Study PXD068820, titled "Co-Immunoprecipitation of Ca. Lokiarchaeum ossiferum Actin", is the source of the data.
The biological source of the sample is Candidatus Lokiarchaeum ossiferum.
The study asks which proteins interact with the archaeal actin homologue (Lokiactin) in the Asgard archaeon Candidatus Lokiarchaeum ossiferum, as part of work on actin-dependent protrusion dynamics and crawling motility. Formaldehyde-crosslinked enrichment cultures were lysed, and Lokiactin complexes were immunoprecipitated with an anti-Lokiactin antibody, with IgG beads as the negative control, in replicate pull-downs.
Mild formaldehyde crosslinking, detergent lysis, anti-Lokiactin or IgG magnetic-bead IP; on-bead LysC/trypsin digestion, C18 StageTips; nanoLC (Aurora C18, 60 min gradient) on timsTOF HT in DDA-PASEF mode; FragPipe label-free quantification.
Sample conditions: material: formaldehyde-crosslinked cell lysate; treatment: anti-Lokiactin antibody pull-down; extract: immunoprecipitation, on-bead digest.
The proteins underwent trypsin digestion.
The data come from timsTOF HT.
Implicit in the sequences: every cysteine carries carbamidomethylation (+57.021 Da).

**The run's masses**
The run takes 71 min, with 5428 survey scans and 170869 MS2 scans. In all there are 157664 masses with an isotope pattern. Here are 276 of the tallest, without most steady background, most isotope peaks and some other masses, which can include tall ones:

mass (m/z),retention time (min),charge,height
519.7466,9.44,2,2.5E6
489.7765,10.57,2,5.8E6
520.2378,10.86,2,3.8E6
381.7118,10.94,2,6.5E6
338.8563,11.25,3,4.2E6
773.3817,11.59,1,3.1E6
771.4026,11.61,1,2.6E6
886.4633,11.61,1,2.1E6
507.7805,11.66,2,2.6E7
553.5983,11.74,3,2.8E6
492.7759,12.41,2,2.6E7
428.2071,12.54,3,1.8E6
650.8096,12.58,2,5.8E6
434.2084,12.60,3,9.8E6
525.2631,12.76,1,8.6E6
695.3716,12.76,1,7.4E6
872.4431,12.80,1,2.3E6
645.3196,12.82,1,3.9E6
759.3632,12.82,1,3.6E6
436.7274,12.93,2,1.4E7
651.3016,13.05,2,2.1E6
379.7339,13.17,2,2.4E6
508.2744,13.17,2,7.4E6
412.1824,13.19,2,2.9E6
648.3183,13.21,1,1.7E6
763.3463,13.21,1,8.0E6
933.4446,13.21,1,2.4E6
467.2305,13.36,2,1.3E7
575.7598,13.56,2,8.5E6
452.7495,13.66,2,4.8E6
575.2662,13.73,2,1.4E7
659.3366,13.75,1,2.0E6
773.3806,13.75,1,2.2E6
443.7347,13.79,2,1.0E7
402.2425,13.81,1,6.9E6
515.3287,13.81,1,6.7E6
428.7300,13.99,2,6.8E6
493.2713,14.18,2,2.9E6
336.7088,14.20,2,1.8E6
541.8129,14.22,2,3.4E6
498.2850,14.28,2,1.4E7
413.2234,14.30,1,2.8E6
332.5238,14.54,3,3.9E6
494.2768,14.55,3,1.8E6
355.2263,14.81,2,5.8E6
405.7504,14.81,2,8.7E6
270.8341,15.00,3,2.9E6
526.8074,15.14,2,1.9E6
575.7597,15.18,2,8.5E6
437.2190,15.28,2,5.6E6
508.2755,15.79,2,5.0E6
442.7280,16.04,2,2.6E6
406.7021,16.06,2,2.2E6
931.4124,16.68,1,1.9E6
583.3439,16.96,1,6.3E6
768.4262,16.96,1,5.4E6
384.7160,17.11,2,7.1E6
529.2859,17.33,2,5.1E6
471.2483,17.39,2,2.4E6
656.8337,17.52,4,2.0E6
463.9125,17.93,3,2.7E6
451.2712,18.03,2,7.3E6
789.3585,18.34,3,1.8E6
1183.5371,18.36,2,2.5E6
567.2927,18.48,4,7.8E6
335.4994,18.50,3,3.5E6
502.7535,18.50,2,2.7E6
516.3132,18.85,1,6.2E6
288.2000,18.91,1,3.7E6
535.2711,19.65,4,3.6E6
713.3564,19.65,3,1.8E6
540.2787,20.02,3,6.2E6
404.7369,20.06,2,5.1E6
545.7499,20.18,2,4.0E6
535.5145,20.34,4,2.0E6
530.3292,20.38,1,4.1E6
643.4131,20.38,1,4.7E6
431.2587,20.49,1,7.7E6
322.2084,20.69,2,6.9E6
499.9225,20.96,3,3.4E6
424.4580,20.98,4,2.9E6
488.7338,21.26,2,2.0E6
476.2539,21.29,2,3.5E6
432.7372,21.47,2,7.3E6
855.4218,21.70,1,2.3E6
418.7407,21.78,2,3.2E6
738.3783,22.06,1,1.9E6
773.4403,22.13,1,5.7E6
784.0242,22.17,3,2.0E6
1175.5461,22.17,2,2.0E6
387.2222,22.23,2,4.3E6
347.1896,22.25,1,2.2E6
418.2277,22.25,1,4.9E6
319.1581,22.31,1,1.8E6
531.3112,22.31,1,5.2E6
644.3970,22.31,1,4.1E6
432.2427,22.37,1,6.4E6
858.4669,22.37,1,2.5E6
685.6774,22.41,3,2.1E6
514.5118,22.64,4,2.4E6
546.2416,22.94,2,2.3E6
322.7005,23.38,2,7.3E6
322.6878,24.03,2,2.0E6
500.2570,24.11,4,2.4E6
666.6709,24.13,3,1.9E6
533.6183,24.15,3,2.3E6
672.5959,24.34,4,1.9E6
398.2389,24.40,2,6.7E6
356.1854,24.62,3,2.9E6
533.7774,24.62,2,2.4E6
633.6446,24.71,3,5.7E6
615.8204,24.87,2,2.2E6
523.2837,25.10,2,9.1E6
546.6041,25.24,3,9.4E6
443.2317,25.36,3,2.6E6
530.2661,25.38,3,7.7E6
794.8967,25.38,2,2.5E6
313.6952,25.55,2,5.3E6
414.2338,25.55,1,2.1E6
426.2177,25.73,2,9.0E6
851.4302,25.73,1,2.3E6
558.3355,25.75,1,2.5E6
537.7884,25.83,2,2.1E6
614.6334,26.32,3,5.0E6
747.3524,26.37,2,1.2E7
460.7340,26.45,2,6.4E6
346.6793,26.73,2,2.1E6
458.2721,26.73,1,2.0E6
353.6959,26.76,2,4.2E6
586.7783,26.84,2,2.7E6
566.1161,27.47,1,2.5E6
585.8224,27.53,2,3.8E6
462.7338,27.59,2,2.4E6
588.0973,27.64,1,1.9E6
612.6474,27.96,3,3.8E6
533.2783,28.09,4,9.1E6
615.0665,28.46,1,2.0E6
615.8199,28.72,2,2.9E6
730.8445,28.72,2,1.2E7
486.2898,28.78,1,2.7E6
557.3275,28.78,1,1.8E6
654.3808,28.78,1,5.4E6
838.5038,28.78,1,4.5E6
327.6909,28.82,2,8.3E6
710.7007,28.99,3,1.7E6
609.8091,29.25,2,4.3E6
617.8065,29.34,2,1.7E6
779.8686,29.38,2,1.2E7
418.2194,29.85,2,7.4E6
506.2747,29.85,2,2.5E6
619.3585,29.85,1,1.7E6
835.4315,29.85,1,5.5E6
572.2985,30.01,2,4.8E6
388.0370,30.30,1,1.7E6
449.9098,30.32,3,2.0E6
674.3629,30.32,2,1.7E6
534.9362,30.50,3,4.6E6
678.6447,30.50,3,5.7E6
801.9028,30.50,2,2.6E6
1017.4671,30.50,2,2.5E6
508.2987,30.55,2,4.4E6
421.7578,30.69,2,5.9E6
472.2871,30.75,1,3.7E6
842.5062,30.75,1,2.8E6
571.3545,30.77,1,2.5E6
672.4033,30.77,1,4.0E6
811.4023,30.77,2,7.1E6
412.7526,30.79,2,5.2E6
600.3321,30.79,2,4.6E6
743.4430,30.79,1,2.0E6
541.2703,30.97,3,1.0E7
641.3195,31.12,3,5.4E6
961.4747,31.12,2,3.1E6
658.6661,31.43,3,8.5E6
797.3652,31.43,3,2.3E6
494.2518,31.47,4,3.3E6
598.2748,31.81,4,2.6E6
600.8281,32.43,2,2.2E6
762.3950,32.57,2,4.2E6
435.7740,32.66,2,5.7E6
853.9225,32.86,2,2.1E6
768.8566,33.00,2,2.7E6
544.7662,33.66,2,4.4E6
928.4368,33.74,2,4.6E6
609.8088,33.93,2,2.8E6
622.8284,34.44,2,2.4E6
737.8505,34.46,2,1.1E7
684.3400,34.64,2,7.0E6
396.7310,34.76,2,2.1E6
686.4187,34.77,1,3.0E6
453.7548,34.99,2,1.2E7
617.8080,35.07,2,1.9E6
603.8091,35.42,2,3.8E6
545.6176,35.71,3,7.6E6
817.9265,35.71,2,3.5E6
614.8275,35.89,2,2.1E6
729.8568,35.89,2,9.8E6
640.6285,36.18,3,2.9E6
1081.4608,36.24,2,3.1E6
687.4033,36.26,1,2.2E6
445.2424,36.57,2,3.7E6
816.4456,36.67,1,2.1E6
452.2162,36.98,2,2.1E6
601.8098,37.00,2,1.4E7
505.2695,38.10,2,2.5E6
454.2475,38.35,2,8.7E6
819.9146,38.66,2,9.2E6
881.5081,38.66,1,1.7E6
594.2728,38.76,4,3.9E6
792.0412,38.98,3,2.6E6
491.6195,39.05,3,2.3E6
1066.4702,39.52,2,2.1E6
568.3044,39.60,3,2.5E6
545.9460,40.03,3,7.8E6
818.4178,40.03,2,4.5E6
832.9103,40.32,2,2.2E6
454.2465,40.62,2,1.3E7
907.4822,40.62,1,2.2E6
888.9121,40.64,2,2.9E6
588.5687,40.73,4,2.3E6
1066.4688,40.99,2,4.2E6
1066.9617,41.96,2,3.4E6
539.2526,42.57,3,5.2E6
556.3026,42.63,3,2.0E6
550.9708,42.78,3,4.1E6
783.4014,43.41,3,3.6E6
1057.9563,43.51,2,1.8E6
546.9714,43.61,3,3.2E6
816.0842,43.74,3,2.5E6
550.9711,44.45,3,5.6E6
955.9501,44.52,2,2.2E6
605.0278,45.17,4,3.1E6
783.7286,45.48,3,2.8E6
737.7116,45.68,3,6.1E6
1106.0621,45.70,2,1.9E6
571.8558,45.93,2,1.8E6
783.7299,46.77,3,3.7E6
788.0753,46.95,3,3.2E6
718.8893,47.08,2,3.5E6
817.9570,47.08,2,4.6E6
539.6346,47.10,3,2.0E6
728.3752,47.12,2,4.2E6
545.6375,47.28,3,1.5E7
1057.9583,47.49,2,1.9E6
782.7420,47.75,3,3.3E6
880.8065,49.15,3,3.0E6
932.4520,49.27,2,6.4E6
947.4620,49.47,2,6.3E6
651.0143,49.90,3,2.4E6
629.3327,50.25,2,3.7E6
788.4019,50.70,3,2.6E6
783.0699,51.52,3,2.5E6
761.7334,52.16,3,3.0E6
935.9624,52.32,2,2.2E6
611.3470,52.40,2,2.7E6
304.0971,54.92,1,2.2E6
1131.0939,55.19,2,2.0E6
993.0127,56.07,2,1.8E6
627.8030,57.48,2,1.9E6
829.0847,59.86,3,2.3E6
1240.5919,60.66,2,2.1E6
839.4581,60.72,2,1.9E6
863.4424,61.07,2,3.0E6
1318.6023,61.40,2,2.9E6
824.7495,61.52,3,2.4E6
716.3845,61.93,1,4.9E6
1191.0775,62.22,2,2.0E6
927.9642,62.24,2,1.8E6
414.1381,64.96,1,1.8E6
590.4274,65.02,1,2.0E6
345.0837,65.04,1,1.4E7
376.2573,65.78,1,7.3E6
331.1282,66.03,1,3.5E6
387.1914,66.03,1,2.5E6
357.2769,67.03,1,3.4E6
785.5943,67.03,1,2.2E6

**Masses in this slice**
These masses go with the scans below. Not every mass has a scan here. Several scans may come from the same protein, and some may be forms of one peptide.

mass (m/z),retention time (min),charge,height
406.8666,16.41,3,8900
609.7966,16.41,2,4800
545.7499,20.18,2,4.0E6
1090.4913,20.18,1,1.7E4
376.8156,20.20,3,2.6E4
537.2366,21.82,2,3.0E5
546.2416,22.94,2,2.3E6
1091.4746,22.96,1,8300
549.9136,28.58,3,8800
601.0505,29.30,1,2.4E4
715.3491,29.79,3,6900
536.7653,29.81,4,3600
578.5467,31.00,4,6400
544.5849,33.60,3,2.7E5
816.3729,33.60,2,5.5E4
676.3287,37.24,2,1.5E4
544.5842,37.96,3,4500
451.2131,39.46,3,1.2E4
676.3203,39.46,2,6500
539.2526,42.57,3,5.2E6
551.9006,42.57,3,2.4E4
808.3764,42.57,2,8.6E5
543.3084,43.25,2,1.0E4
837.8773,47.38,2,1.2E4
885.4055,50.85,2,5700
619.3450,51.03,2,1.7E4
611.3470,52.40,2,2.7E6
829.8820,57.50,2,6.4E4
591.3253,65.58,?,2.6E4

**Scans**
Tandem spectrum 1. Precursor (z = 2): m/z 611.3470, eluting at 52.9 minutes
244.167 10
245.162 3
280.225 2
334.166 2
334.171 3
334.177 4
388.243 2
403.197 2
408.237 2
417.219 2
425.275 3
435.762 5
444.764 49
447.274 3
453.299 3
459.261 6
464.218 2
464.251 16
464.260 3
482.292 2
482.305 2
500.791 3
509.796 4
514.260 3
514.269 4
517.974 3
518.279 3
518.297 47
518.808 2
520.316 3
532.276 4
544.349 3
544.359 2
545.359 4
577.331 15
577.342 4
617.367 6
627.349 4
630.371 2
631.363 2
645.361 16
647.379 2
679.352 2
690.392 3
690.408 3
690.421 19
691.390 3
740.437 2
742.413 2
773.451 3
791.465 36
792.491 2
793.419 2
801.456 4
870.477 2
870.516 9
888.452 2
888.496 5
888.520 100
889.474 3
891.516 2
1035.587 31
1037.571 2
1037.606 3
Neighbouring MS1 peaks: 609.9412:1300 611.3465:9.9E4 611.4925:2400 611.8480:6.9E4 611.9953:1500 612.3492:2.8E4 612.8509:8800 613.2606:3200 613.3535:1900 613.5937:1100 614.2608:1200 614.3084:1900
Interpretation: SVFPTLIGYPK (prob. 99%)
Fragment ions:
888.520 y8
444.764 y8^2+
518.297 y9^2+
791.465 y7
1035.587 y9
690.421 y6
464.251 y4
645.361 b6
577.331 y5
244.167 y2
870.516 y8-H2O
459.261 internal-FPTL
617.367 a6
435.762 y8-H2O^2+
532.276 b5
334.177 b3
627.349 b6-H2O
514.269 b5-H2O
773.451 y7-H2O
425.275 internal-PTLI
740.437 b7-H2O

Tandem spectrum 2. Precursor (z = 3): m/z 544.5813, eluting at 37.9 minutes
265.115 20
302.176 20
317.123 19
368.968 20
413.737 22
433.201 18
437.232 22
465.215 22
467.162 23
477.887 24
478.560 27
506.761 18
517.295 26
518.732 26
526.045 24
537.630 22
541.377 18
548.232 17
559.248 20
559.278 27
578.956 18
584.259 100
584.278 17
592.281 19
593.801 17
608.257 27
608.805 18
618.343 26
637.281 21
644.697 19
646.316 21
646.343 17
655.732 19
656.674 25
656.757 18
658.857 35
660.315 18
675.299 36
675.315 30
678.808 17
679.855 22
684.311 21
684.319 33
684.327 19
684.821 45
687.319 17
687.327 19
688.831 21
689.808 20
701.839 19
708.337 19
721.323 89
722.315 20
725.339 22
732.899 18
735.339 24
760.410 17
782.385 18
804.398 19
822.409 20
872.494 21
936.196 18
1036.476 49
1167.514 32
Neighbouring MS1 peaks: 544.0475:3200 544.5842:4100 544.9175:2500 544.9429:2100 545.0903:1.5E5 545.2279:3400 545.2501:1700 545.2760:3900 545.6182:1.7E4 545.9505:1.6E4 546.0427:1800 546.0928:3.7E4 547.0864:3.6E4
Interpretation: YTSIMTDVEH[Oxidation]YTR (prob. 35%); anything else (prob. 65%)
Fragment ions:
584.259 y9^2+
721.323 y5
1036.476 y8
684.821 y11^2+ isotope
684.319 y11^2+
1167.514 y9
675.315 y11-H2O^2+
518.732 y8^2+
265.115 b2
592.281 y4

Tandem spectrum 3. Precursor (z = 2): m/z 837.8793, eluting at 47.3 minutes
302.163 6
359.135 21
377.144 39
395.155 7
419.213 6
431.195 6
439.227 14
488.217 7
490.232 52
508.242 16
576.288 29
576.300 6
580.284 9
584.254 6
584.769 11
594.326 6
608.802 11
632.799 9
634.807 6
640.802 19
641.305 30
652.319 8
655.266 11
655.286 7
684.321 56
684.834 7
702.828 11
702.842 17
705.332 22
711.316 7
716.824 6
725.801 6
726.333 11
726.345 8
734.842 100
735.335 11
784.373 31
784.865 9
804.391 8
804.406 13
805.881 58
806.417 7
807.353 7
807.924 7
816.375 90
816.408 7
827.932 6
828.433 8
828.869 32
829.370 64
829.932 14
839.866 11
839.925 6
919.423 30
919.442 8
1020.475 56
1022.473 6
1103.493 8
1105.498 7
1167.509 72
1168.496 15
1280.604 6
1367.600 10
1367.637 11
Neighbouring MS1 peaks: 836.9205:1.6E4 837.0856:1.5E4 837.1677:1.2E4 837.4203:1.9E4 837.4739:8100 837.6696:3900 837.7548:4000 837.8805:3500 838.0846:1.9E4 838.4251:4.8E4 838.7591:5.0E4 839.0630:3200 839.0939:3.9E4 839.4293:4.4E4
Interpretation: [Carbamyl]-YTSIM[Oxidation]TDVEHYTR (prob. 90%)
Fragment ions:
734.842 y12^2+
1167.509 y9
829.370 parent-NH3^2+
805.881 parent-CH4SO^2+
1020.475 y8
684.321 y11^2+
490.232 b4-H2O
377.144 b3-H2O
828.869 parent-H2O^2+
919.423 y7
576.288 y4
705.332 y5
640.802 y10^2+
702.842 y12-CH4SO^2+
508.242 b4
439.227 y3
804.406 y6
655.266 b5
726.333 y12-NH3^2+
608.802 y10-CH4SO^2+
1367.637 y11
652.319 y11-CH4SO^2+
807.353 b7-CH4SO
395.155 b3
1280.604 y10
584.254 y9^2+

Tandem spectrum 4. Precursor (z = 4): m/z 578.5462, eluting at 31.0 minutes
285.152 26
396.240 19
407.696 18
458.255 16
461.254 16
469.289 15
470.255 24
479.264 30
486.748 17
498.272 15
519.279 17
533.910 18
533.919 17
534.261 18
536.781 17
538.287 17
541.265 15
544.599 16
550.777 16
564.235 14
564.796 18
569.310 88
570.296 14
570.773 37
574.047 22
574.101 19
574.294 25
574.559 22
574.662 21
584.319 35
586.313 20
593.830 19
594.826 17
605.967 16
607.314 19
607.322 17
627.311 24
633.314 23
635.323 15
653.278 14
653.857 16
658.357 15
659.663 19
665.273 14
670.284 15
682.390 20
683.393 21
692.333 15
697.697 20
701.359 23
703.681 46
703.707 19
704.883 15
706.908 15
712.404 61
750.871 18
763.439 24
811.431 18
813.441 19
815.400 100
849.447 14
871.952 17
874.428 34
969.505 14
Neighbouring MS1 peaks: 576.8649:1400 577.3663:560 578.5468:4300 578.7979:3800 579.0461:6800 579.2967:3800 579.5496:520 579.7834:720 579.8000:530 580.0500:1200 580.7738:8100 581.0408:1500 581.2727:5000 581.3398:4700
Interpretation: RAPATSKPQEFEGTEIHLDGK (prob. 90%)
Fragment ions:
815.400 b15^2+
569.310 y5
712.404 b7
584.319 b6
479.264 b5-H2O
285.152 y5^2+
574.294 parent-NH3^4+
627.311 b17^3+
574.047 parent-H2O^4+
682.390 y6
396.240 b4
811.431 y7
750.871 b14^2+
871.952 b16^2+
533.919 y14^3+
607.322 b11^2+
541.265 y10-NH3^2+
969.505 y9

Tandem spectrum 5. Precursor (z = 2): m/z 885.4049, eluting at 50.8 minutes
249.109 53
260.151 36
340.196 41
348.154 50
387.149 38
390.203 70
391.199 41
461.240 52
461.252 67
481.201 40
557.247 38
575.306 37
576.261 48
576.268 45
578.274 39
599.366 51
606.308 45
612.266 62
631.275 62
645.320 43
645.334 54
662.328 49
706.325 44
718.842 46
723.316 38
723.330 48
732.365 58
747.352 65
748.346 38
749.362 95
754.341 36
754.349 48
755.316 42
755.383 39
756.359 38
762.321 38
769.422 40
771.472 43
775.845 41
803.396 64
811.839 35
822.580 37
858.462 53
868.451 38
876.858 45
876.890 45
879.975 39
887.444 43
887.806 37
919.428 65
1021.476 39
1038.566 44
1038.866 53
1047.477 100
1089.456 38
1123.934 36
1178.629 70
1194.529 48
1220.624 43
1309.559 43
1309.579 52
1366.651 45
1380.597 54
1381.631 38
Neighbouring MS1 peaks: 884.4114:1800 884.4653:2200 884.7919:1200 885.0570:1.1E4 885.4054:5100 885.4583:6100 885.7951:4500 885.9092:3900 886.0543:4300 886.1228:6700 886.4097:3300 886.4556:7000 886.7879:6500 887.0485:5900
Interpretation: FELADFEDASDAGNLR (prob. 99%)
Fragment ions:
1047.477 y10
390.203 b3
747.352 y14^2+
803.396 y8
732.365 y7
645.334 y6
1380.597 y13
461.240 b4
723.330 b6
1194.529 y11
876.890 parent-NH3^2+
576.268 b5
1309.559 y12

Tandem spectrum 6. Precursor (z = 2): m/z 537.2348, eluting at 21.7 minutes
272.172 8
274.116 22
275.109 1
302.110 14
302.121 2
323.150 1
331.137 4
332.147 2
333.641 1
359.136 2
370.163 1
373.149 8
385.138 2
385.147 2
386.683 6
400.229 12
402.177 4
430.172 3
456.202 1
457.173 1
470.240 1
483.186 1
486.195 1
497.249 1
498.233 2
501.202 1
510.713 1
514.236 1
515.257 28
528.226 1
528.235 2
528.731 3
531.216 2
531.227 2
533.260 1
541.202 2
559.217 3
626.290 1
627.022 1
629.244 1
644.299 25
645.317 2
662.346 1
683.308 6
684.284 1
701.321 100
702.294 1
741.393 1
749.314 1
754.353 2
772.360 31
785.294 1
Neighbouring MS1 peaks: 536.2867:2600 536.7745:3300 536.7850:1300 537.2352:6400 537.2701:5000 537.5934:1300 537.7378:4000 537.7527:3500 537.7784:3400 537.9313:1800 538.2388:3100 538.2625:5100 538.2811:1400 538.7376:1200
Interpretation: N[Ammonia-loss]GFAGEDQPR (prob. 70%); anything else (prob. 30%)
Fragment ions:
701.321 y6
772.360 y7
515.257 y4
644.299 y5
274.116 a3
302.110 b3
400.229 y3
272.172 y2
373.149 b4
386.683 y7^2+
683.308 y6-H2O
402.177 a5
430.172 b5
559.217 b6
531.216 a6
541.202 b6-H2O
528.235 parent-H2O^2+
754.353 y7-H2O
498.233 y4-NH3
626.290 y5-H2O
497.249 y4-H2O

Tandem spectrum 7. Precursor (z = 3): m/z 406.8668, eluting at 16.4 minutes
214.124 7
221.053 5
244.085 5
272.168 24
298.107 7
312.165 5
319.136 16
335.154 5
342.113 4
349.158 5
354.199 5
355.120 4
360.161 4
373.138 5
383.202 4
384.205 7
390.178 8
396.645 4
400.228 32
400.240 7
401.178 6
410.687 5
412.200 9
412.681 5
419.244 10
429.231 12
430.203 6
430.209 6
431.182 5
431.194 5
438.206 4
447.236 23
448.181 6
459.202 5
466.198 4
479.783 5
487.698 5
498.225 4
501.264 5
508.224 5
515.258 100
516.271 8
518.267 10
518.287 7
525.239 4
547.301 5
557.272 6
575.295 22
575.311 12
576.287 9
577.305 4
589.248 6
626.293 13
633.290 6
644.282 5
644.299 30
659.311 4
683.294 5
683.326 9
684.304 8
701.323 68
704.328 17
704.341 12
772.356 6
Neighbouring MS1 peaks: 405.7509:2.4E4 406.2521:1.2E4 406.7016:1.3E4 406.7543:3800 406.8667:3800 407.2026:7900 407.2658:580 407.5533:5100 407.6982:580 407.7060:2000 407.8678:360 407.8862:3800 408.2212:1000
Interpretation: KNGFAGEDQPR (prob. 99%)
Fragment ions:
515.258 y4
701.323 y6
400.228 y3
644.299 y5
272.168 y2
447.236 b4
575.295 b6
626.293 y5-H2O
429.231 b4-H2O
704.341 b7
518.267 b5
419.244 a4
684.304 y6-NH3
390.178 internal-NGFA
430.209 b4-NH3
401.178 b8-H2O^2+
772.356 y7
373.138 internal-EDQ
547.301 a6
498.225 y4-NH3
383.202 y3-NH3

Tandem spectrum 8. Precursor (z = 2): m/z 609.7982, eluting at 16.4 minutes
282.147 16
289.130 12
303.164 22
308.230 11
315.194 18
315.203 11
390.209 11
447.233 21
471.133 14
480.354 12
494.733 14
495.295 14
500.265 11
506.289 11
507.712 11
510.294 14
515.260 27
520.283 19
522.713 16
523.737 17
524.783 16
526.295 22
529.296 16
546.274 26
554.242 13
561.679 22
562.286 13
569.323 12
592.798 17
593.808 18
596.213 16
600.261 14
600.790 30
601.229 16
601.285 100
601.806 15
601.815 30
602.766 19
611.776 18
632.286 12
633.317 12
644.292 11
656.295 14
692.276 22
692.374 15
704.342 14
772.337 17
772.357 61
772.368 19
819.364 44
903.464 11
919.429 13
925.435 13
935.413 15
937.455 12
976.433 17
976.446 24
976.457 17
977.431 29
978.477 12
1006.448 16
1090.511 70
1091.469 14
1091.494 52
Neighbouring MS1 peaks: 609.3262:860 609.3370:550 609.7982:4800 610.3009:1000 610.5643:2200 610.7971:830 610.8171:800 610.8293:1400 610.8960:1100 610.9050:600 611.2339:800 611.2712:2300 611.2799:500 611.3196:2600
The same neutral mass as scan 7, at another charge and at about the same time. Recurring here: scan 7's b4, b7, y4, y5 and y7.
Interpretation: KNGFAGEDQPR (prob. 99%)
Fragment ions:
601.285 parent-NH3^2+
1090.511 y10
772.357 y7
819.364 b8
600.790 parent-H2O^2+
515.260 y4
976.446 y9
447.233 b4
704.342 b7
919.429 y8
644.292 y5
500.265 b5-H2O

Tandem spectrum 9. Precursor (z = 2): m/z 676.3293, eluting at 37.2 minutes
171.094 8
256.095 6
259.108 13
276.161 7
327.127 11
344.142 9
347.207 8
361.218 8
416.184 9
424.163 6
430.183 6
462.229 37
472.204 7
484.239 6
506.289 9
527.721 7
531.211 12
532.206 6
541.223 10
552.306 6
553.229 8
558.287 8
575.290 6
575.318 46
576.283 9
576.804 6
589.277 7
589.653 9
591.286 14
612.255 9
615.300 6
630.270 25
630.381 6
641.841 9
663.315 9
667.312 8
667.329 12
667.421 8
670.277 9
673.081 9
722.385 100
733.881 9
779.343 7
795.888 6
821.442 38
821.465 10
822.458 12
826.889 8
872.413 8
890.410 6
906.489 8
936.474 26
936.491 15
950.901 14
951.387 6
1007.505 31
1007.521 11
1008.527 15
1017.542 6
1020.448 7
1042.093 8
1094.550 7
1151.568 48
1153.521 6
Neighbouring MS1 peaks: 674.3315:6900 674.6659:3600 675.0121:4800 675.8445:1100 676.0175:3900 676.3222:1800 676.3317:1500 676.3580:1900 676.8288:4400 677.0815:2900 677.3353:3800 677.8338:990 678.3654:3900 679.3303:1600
Interpretation: AEGSADVFLGETR (prob. 99%)
Fragment ions:
722.385 y6
1151.568 y11
575.318 y5
821.442 y7
462.229 y4
936.474 y8
630.270 b7
667.329 parent-H2O^2+
531.211 b6
1007.521 y9
327.127 b4-H2O
612.255 b7-H2O
576.283 y11^2+
416.184 b5
558.287 y5-NH3
872.413 b9-H2O
1094.550 y10
276.161 y2
890.410 b9

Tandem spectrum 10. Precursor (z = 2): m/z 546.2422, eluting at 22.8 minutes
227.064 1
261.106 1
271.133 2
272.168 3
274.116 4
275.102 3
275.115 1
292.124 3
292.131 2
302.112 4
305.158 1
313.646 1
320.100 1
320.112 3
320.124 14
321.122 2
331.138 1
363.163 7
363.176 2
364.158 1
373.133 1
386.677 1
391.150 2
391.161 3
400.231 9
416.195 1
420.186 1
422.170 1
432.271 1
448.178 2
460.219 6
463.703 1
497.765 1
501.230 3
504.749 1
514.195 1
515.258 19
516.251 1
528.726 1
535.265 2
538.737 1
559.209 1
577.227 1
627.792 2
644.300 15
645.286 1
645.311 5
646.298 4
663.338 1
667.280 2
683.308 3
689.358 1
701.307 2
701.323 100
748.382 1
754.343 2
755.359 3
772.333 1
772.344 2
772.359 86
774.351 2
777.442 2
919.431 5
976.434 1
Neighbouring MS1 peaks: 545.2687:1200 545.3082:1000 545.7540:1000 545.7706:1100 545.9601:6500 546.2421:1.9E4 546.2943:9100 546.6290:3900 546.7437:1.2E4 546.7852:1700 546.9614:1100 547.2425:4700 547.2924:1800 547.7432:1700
Against scan 7, the neutral mass is about 127.11 Da lighter. The peaks in common include scan 7's y2, y3, y4, y5, y6 and y7. Moved by the same mass: that scan's b4 to 320.124 (b3 here), b5 to 391.161 (b4 here), b6 to 448.178 (b5 here), b7 to 577.227 (b6 here).
Interpretation: N[Deamidated]GFAGEDQPR (prob. 99%)
Fragment ions:
701.323 y6
772.359 y7
515.258 y4
644.300 y5
320.124 b3
400.231 y3
460.219 y8^2+
919.431 y8
302.112 b3-H2O
391.161 b4
683.308 y6-H2O
272.168 y2
754.343 y7-H2O
448.178 b5
292.131 a3
373.133 internal-EDQ
313.646 y5-H2O^2+
420.186 a5
577.227 b6
559.209 b6-H2O

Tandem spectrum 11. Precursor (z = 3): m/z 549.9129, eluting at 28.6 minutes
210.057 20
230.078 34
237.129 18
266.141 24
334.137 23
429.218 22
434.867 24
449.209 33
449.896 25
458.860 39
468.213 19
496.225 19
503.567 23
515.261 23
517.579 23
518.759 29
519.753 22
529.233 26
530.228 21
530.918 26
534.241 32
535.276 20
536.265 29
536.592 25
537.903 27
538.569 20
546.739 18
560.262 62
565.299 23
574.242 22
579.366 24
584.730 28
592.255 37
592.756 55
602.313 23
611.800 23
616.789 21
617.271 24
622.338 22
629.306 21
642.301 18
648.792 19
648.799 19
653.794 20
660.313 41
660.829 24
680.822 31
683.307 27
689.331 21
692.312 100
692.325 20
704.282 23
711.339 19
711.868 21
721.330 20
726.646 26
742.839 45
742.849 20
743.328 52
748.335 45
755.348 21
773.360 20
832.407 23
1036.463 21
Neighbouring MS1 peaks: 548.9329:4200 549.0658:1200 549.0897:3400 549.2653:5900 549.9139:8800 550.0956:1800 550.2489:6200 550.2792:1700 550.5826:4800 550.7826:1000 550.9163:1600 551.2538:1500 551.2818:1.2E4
Interpretation: YTSIM[Oxidation]TDVEH[Oxidation]YTR (prob. 70%); anything else (prob. 30%)
Fragment ions:
692.312 y11^2+
742.839 y12^2+
660.313 y11-CH4SO^2+
592.255 y9^2+
683.307 y11-H2O^2+
334.137 b3-H2O
1036.463 y8
721.330 y5
648.799 y10^2+
468.213 y7^2+

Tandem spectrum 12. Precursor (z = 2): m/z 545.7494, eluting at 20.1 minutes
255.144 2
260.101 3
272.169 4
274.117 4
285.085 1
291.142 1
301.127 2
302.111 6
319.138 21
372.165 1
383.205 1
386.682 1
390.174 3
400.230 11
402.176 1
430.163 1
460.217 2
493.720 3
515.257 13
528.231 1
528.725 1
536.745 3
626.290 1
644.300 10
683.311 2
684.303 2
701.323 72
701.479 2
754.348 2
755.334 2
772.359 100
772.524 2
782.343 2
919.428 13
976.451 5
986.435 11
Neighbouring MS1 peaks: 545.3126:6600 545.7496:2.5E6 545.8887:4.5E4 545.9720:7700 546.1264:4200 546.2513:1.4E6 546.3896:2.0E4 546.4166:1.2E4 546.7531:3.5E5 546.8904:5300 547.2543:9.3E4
Against scan 10, the neutral mass is about 0.99 Da lighter. Shared peaks include scan 10's y2, y3, y4, y5, y6, y7, y8 and y8^2+. Moved by the same mass: that scan's b3 to 319.138, b4 to 390.174.
Interpretation: NGFAGEDQPR (prob. 99%)
Fragment ions:
772.359 y7
701.323 y6
319.138 b3
919.428 y8
515.257 y4
400.230 y3
644.300 y5
302.111 b3-NH3
976.451 y9
272.169 y2
536.745 parent-H2O^2+
390.174 b4
683.311 y6-H2O
684.303 y6-NH3
301.127 b3-H2O
754.348 y7-H2O
255.144 y2-NH3
755.334 y7-NH3
460.217 y8^2+
386.682 y7^2+
626.290 y5-H2O
383.205 y3-NH3
291.142 a3
372.165 b4-H2O

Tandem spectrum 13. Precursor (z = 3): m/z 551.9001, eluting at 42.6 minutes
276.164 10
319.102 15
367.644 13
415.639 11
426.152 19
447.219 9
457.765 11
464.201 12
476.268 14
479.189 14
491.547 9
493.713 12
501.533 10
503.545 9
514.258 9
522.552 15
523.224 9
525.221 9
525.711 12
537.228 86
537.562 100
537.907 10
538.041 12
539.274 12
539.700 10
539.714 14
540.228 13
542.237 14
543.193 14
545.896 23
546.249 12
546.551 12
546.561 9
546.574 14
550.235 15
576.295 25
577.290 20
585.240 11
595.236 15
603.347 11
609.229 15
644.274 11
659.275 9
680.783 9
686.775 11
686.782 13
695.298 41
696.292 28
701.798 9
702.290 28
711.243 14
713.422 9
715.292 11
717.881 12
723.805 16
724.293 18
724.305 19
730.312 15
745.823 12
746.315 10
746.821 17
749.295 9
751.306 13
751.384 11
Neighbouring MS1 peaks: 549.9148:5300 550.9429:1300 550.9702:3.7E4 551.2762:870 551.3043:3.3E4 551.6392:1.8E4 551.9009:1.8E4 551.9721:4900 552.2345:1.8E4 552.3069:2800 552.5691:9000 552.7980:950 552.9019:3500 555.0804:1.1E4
Interpretation: YTSIMTDVEHYTR plus a calcium ion in place of two protons (+37.947 Da), site not determined (prob. 90%)
Fragment ions:
695.298 y11^2+
576.295 y4
545.896 parent-H2O^3+
595.236 y9^2+
479.189 y7^2+
686.782 y11-NH3^2+
745.823 y12^2+
276.164 y2
447.219 b4-H2O

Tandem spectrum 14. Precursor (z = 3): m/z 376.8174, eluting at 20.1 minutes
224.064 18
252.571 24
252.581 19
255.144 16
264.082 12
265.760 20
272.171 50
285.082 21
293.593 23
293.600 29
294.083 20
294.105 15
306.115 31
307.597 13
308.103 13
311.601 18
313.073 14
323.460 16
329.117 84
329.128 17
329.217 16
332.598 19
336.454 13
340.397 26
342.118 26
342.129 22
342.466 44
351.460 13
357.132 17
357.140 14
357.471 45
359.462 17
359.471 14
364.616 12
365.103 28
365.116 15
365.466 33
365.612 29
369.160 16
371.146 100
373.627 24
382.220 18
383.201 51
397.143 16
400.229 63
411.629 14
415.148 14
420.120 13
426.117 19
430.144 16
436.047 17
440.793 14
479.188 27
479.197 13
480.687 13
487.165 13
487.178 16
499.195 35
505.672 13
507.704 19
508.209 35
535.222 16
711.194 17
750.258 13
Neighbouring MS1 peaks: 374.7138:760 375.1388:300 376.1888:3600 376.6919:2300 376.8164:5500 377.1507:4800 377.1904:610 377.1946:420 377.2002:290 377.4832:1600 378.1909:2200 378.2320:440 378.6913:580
Interpretation: NGFAGEDQPR with a calcium ion in place of two protons (+37.947 Da) (unlocalised) (prob. 40%); anything else (prob. 60%)
Fragment ions:
371.146 parent-NH3^3+
400.229 y3
383.201 y3-NH3
272.171 y2
499.195 y9-NH3^2+
479.188 y8^2+
507.704 y9^2+
382.220 y3-H2O
711.194 b7-H2O
255.144 y2-NH3
397.143 y7-NH3^2+

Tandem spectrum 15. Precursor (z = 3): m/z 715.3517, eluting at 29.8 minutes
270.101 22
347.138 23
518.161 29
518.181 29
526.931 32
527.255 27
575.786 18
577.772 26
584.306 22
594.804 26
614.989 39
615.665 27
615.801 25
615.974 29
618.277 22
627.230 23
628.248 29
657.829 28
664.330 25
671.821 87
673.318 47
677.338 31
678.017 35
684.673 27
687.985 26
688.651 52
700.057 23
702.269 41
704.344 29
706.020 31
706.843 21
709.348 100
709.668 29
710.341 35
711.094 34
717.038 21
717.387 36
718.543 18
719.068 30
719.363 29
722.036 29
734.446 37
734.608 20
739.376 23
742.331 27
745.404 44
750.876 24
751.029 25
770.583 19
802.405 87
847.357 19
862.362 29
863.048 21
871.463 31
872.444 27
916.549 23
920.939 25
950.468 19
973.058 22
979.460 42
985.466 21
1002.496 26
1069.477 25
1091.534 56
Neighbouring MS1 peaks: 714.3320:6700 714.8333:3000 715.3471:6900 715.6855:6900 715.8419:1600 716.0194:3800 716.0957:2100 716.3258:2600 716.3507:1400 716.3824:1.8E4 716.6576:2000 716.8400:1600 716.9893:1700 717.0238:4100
Interpretation: DGETDHPIILHNSPSGAVER (prob. 90%)
Fragment ions:
709.348 parent-H2O^3+
802.405 y8
671.821 b12^2+
1091.534 b10
745.404 y14^2+
614.989 y17^3+
871.463 y16^2+
518.181 b5
709.668 parent-NH3^3+
527.255 y10^2+
920.939 b18^2+
985.466 b19^2+
847.357 b8-H2O

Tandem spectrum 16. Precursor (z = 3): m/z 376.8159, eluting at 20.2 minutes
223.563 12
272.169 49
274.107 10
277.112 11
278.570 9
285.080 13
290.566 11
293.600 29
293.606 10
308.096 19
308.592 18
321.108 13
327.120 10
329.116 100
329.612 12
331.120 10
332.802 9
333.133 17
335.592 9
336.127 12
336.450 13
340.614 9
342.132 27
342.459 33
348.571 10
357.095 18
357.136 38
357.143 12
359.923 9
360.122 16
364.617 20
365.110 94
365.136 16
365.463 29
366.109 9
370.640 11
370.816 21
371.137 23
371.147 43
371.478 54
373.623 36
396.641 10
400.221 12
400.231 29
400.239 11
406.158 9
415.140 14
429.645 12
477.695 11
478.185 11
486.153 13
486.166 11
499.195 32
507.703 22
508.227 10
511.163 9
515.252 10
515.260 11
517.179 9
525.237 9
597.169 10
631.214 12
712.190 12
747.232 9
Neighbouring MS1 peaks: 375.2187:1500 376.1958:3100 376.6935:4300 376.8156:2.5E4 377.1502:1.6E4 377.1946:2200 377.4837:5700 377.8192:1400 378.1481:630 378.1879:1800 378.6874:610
Interpretation: NGFAGEDQPR + a calcium ion in place of two protons (+37.947 Da) (site open) (prob. 35%); anything else (prob. 65%)
Fragment ions:
272.169 y2
499.195 y9-NH3^2+
400.231 y3
371.137 parent-NH3^3+
507.703 y9^2+
370.816 parent-H2O^3+
712.190 b7-NH3
515.260 y4
597.169 b6-NH3

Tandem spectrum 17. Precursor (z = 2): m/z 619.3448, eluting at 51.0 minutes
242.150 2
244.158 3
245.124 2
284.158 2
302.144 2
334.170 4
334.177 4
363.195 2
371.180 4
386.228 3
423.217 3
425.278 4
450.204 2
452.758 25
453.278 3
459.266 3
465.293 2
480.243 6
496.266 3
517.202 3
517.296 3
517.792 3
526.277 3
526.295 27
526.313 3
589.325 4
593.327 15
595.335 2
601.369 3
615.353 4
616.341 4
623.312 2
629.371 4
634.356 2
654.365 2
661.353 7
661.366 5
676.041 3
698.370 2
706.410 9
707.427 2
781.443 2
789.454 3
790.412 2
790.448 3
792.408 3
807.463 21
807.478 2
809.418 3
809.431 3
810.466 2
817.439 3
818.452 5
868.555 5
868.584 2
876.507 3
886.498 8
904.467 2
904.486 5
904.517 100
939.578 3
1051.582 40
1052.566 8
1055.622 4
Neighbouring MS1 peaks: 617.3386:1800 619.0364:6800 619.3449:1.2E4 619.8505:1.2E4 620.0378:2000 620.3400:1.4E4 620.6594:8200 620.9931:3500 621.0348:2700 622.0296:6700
Against scan 1, this peptide measures about 16.00 Da heavier. Recurring here: scan 1's b3. Shifted by that mass: scan 1's y4 to 480.243, y5 to 593.327, y6 to 706.410, y7 to 807.463, y8 to 904.517.
Interpretation: SVFPTLIGYP[Oxidation]K (prob. 75%); anything else (prob. 25%)
Fragment ions:
904.517 y8
1051.582 y9
526.295 y9^2+
452.758 y8^2+
807.463 y7
593.327 y5
706.410 y6
886.498 y8-H2O
480.243 y4
425.278 internal-PTLI
334.177 b3
790.448 y7-NH3
517.296 y9-H2O^2+
423.217 y3
789.454 y7-H2O
242.150 y2-H2O

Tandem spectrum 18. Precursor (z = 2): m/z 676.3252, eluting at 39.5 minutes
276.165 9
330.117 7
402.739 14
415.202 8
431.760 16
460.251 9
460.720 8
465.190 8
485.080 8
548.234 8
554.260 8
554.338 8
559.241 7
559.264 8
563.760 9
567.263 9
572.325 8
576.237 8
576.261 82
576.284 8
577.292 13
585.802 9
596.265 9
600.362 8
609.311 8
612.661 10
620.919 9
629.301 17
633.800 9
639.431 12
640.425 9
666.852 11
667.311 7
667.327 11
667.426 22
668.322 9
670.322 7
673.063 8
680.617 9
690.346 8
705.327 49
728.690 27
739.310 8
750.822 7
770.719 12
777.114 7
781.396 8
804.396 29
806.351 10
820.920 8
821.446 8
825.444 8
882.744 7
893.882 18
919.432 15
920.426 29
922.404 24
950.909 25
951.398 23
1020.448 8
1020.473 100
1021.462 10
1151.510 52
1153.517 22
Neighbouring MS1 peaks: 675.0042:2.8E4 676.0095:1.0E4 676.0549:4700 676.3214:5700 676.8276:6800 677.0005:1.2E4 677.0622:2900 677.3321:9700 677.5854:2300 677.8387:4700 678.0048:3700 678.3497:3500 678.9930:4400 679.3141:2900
Relative to scan 3, the neutral mass is about 323.11 Da lighter. The peaks in common include scan 3's y4, y5, y6, y7 and y8.
Interpretation: SIMTDVEHYTR (prob. 99%)
Fragment ions:
1020.473 y8
576.261 y9^2+
1151.510 y9
705.327 y5
804.396 y6
629.301 b6-H2O
919.432 y7
567.263 y9-H2O^2+
276.165 y2
548.234 b5
415.202 b4-H2O
559.264 y4-NH3
576.284 y4
667.311 parent-H2O^2+

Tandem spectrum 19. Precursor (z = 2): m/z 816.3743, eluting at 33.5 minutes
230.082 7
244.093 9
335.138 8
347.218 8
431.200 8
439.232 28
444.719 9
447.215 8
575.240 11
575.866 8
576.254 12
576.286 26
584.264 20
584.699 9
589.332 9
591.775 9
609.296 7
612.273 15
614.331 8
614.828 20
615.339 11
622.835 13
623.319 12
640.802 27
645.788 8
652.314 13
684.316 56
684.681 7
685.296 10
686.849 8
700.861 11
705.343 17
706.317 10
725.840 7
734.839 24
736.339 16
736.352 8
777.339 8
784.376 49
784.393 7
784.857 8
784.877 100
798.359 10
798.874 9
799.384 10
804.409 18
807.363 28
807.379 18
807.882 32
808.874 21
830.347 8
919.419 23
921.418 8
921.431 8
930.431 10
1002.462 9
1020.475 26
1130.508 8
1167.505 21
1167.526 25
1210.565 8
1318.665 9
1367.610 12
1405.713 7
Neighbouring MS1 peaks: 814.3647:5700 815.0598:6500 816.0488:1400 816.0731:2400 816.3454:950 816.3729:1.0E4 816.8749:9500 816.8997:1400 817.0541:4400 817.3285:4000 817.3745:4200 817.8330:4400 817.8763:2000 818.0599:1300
Against scan 3, this peptide measures about 43.01 Da lighter. Shared peaks include that scan's y7, y8, y9, y9^2+, y10^2+, y11, y11^2+ and y12^2+.
Interpretation: YTSIM[Oxidation]TDVEHYTR (prob. 99%)
Fragment ions:
684.316 y11^2+
784.376 parent-CH4SO^2+
439.232 y3
807.363 parent-H2O^2+
640.802 y10^2+
1020.475 y8
576.286 y4
734.839 y12^2+
919.419 y7
1167.505 y9
584.264 y9^2+
804.409 y6
705.343 y5
612.273 b5
652.314 y11-CH4SO^2+
1367.610 y11
1002.462 y8-H2O
725.840 y12-H2O^2+

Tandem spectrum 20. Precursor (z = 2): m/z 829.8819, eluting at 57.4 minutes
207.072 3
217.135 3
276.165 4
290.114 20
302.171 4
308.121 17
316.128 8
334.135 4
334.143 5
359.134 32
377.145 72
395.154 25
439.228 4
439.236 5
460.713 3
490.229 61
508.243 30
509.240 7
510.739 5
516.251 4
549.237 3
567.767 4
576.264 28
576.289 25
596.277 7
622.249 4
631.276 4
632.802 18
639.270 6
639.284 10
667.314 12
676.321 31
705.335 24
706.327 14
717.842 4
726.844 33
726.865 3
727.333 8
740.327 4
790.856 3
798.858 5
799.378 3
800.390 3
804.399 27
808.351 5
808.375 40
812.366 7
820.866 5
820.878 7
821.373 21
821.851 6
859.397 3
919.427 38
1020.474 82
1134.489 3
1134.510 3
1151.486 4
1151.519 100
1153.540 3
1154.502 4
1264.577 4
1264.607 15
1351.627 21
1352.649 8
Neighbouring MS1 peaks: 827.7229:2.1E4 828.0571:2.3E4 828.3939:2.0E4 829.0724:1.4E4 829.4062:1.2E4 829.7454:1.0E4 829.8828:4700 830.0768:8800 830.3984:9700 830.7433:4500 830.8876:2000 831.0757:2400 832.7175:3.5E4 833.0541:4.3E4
Relative to scan 3, this peptide measures about 15.99 Da lighter. Recurring here: scan 3's b3, b4, y3, y4, y5, y6, y7 and y8. Moved by the same mass, divided by the ion's charge: that scan's b5 to 639.284, y9 to 1151.519, y9^2+ to 576.264, y10 to 1264.607, y10^2+ to 632.802.
Interpretation: [Carbamyl]-YTSIMTDVEHYTR (prob. 90%)
Fragment ions:
1151.519 y9
1020.474 y8
377.145 b3-H2O
490.229 b4-H2O
919.427 y7
726.844 y12^2+
676.321 y11^2+
508.243 b4
576.264 y9^2+
804.399 y6
576.289 y4
395.154 b3
705.335 y5
821.373 parent-NH3^2+
1351.627 y11
290.114 b2-H2O
632.802 y10^2+
308.121 b2
1264.607 y10
667.314 y11-H2O^2+
639.284 b5
820.878 parent-H2O^2+
510.739 y8^2+
439.228 y3
302.171 internal-TSI
740.327 b6
717.842 y12-H2O^2+
276.165 y2
1134.489 y9-NH3

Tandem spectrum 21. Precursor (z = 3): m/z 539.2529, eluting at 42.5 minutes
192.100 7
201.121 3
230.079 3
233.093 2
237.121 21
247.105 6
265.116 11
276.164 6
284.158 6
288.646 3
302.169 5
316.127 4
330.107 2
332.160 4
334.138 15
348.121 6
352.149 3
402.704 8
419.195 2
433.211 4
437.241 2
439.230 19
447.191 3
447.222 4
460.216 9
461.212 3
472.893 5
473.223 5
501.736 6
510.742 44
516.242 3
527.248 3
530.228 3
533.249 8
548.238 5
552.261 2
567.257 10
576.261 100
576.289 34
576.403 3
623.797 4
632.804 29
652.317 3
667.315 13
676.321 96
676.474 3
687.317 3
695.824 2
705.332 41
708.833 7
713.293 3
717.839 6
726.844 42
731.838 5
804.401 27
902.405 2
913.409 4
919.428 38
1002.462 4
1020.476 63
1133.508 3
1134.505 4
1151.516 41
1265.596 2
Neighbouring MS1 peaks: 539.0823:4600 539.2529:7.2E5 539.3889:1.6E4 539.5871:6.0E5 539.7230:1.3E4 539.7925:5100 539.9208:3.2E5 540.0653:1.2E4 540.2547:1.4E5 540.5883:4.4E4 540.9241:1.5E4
Relative to scan 19, the neutral mass is about 16.00 Da lighter. Recurring here: scan 19's y3, y4, y5, y6, y7 and y8. Shifted by that mass, divided by the ion's charge: that scan's y9 to 1151.516, y9^2+ to 576.261, y10^2+ to 632.804, y11^2+ to 676.321, y12^2+ to 726.844.
Interpretation: YTSIMTDVEHYTR (prob. 99%)
Fragment ions:
576.261 y9^2+
676.321 y11^2+
1020.476 y8
510.742 y8^2+
726.844 y12^2+
705.332 y5
1151.516 y9
919.428 y7
576.289 y4
632.804 y10^2+
804.401 y6
237.121 a2
439.230 y3
334.138 b3-H2O
667.315 y11-H2O^2+
265.116 b2
567.257 y9-H2O^2+
460.216 y7^2+
402.704 y6^2+
533.249 parent-H2O^3+
501.736 y8-H2O^2+
247.105 b2-H2O
348.121 internal-MTD
717.839 y12-H2O^2+
276.164 y2
302.169 internal-TSI
623.797 y10-H2O^2+
1134.505 y9-H2O isotope
433.211 internal-TSIM
1002.462 y8-H2O
447.222 b4-H2O
1133.508 y9-H2O
447.191 internal-MTDV
288.646 y4^2+
687.317 y5-H2O
352.149 b3
902.405 y7-NH3
233.093 internal-MT

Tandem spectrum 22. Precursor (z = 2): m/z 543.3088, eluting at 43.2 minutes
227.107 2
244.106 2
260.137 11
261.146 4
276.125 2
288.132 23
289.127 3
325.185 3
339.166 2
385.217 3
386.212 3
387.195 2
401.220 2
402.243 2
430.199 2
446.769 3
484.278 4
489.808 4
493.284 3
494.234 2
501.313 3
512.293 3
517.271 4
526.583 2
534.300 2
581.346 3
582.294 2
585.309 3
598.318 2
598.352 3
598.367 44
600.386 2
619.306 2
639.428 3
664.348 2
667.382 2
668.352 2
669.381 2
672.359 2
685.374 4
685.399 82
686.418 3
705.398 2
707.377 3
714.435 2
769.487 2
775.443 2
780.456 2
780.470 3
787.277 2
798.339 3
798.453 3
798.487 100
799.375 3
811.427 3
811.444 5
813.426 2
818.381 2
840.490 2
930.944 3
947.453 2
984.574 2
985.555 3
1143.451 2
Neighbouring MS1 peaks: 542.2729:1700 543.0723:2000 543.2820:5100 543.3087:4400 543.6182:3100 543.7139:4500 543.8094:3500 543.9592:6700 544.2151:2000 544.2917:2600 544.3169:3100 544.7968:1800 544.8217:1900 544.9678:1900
Interpretation: TWLSPVQVR (prob. 99%)
Fragment ions:
798.487 y7
685.399 y6
598.367 y5
288.132 b2
260.137 a2
484.278 y8-NH3^2+
325.185 internal-PVQ
385.217 y3-NH3
501.313 y4
581.346 y5-NH3
585.309 b5
780.470 y7-H2O
534.300 parent-H2O^2+
401.220 b3
402.243 y3
984.574 y8
667.382 y6-H2O

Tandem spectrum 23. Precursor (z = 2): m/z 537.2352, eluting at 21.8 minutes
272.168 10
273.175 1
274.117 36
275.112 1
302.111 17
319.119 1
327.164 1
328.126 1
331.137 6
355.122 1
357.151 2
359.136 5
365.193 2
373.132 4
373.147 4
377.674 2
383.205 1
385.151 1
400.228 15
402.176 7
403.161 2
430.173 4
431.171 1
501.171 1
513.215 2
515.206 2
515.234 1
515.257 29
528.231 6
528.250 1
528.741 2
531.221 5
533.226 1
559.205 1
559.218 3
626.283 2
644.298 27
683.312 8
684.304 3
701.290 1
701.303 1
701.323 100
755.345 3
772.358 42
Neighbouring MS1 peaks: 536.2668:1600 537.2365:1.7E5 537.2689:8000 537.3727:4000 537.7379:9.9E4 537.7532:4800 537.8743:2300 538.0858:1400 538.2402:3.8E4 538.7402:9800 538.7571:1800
Compared with scan 12, the neutral mass is about 17.03 Da lighter. Shared peaks include that scan's y2, y3, y4, y5, y6 and y7. Moved by the same mass: that scan's b3 to 302.111, b4 to 373.147.
Interpretation: N[Ammonia-loss]GFAGEDQPR (prob. 70%); anything else (prob. 30%)
Fragment ions:
701.323 y6
772.358 y7
274.117 a3
515.257 y4
644.298 y5
302.111 b3
400.228 y3
272.168 y2
683.312 y6-H2O
402.176 a5
528.231 parent-H2O^2+
531.221 a6
373.132 internal-EDQ
373.147 b4
430.173 b5
559.218 b6
755.345 y7-NH3
684.304 y6-NH3
377.674 y7-H2O^2+
626.283 y5-H2O
383.205 y3-NH3
355.122 internal-EDQ-H2O

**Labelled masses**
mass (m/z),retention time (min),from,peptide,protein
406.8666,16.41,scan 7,KNGFAGEDQPR,"Actin, cytoplasmic 2 (A0ABY6HUK8)"
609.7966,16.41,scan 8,KNGFAGEDQPR,"Actin, cytoplasmic 2 (A0ABY6HUK8)"
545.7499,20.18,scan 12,NGFAGEDQPR,"Actin, cytoplasmic 2 (A0ABY6HUK8)"
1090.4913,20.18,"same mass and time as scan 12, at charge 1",NGFAGEDQPR,"Actin, cytoplasmic 2 (A0ABY6HUK8)"
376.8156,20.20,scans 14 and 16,"NGFAGEDQPR plus a calcium ion in place of two protons (+37.947 Da), site not determined (only a guess)","Actin, cytoplasmic 2 (A0ABY6HUK8), if the peptide is right"
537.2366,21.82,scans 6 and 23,N[Ammonia-loss]GFAGEDQPR (uncertain),"Actin, cytoplasmic 2 (A0ABY6HUK8), if the peptide is right"
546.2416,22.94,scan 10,N[Deamidated]GFAGEDQPR,"Actin, cytoplasmic 2 (A0ABY6HUK8)"
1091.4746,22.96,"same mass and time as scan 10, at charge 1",N[Deamidated]GFAGEDQPR,"Actin, cytoplasmic 2 (A0ABY6HUK8)"
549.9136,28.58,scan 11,YTSIM[Oxidation]TDVEH[Oxidation]YTR (uncertain),"Actin, cytoplasmic 2 (A0ABY6HUK8), if the peptide is right"
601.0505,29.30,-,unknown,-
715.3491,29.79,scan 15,DGETDHPIILHNSPSGAVER,threonine--tRNA ligase (A0ABY6HNP2)
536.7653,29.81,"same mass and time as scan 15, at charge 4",DGETDHPIILHNSPSGAVER,threonine--tRNA ligase (A0ABY6HNP2)
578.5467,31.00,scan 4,RAPATSKPQEFEGTEIHLDGK,threonine--tRNA ligase (A0ABY6HNP2)
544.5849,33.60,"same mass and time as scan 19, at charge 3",YTSIM[Oxidation]TDVEHYTR,"Actin, cytoplasmic 2 (A0ABY6HUK8)"
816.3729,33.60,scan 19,YTSIM[Oxidation]TDVEHYTR,"Actin, cytoplasmic 2 (A0ABY6HUK8)"
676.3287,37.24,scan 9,AEGSADVFLGETR,Exosome complex component Rrp42 (A0ABY6HUP0)
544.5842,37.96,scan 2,YTSIMTDVEH[Oxidation]YTR (only a guess),"Actin, cytoplasmic 2 (A0ABY6HUK8), if the peptide is right"
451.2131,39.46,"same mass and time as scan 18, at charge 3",SIMTDVEHYTR,"Actin, cytoplasmic 2 (A0ABY6HUK8)"
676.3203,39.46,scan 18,SIMTDVEHYTR,"Actin, cytoplasmic 2 (A0ABY6HUK8)"
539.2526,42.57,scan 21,YTSIMTDVEHYTR,"Actin, cytoplasmic 2 (A0ABY6HUK8)"
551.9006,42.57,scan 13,YTSIMTDVEHYTR + a calcium ion in place of two protons (+37.947 Da) (site open),"Actin, cytoplasmic 2 (A0ABY6HUK8)"
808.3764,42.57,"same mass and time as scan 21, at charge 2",YTSIMTDVEHYTR,"Actin, cytoplasmic 2 (A0ABY6HUK8)"
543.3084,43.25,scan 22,TWLSPVQVR,threonine--tRNA ligase (A0ABY6HNP2)
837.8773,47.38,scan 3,[Carbamyl]-YTSIM[Oxidation]TDVEHYTR,"Actin, cytoplasmic 2 (A0ABY6HUK8)"
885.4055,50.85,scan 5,FELADFEDASDAGNLR,threonine--tRNA ligase (A0ABY6HNP2)
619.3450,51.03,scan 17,SVFPTLIGYP[Oxidation]K (uncertain),"Actin, cytoplasmic 2 (A0ABY6HUK8), if the peptide is right"
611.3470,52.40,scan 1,SVFPTLIGYPK,"Actin, cytoplasmic 2 (A0ABY6HUK8)"
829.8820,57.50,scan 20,[Carbamyl]-YTSIMTDVEHYTR,"Actin, cytoplasmic 2 (A0ABY6HUK8)"
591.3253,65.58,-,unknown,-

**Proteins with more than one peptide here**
- Scans 1, 3, 7, 8, 10, 12, 13, 18, 19, 20 and 21: 5 peptides of Actin, cytoplasmic 2 (NEF87_003313, A0ABY6HUK8). These scans cover residues 19-53 of its 377 residues. Scans 2, 6, 11, 14, 16, 17 and 23 may belong here too.
- Scans 4, 5, 15 and 22: 4 peptides of threonine--tRNA ligase (NEF87_001418, A0ABY6HNP2). These scans cover residues 12-32, 258-273, 516-535 and 557-565 of its 686 residues.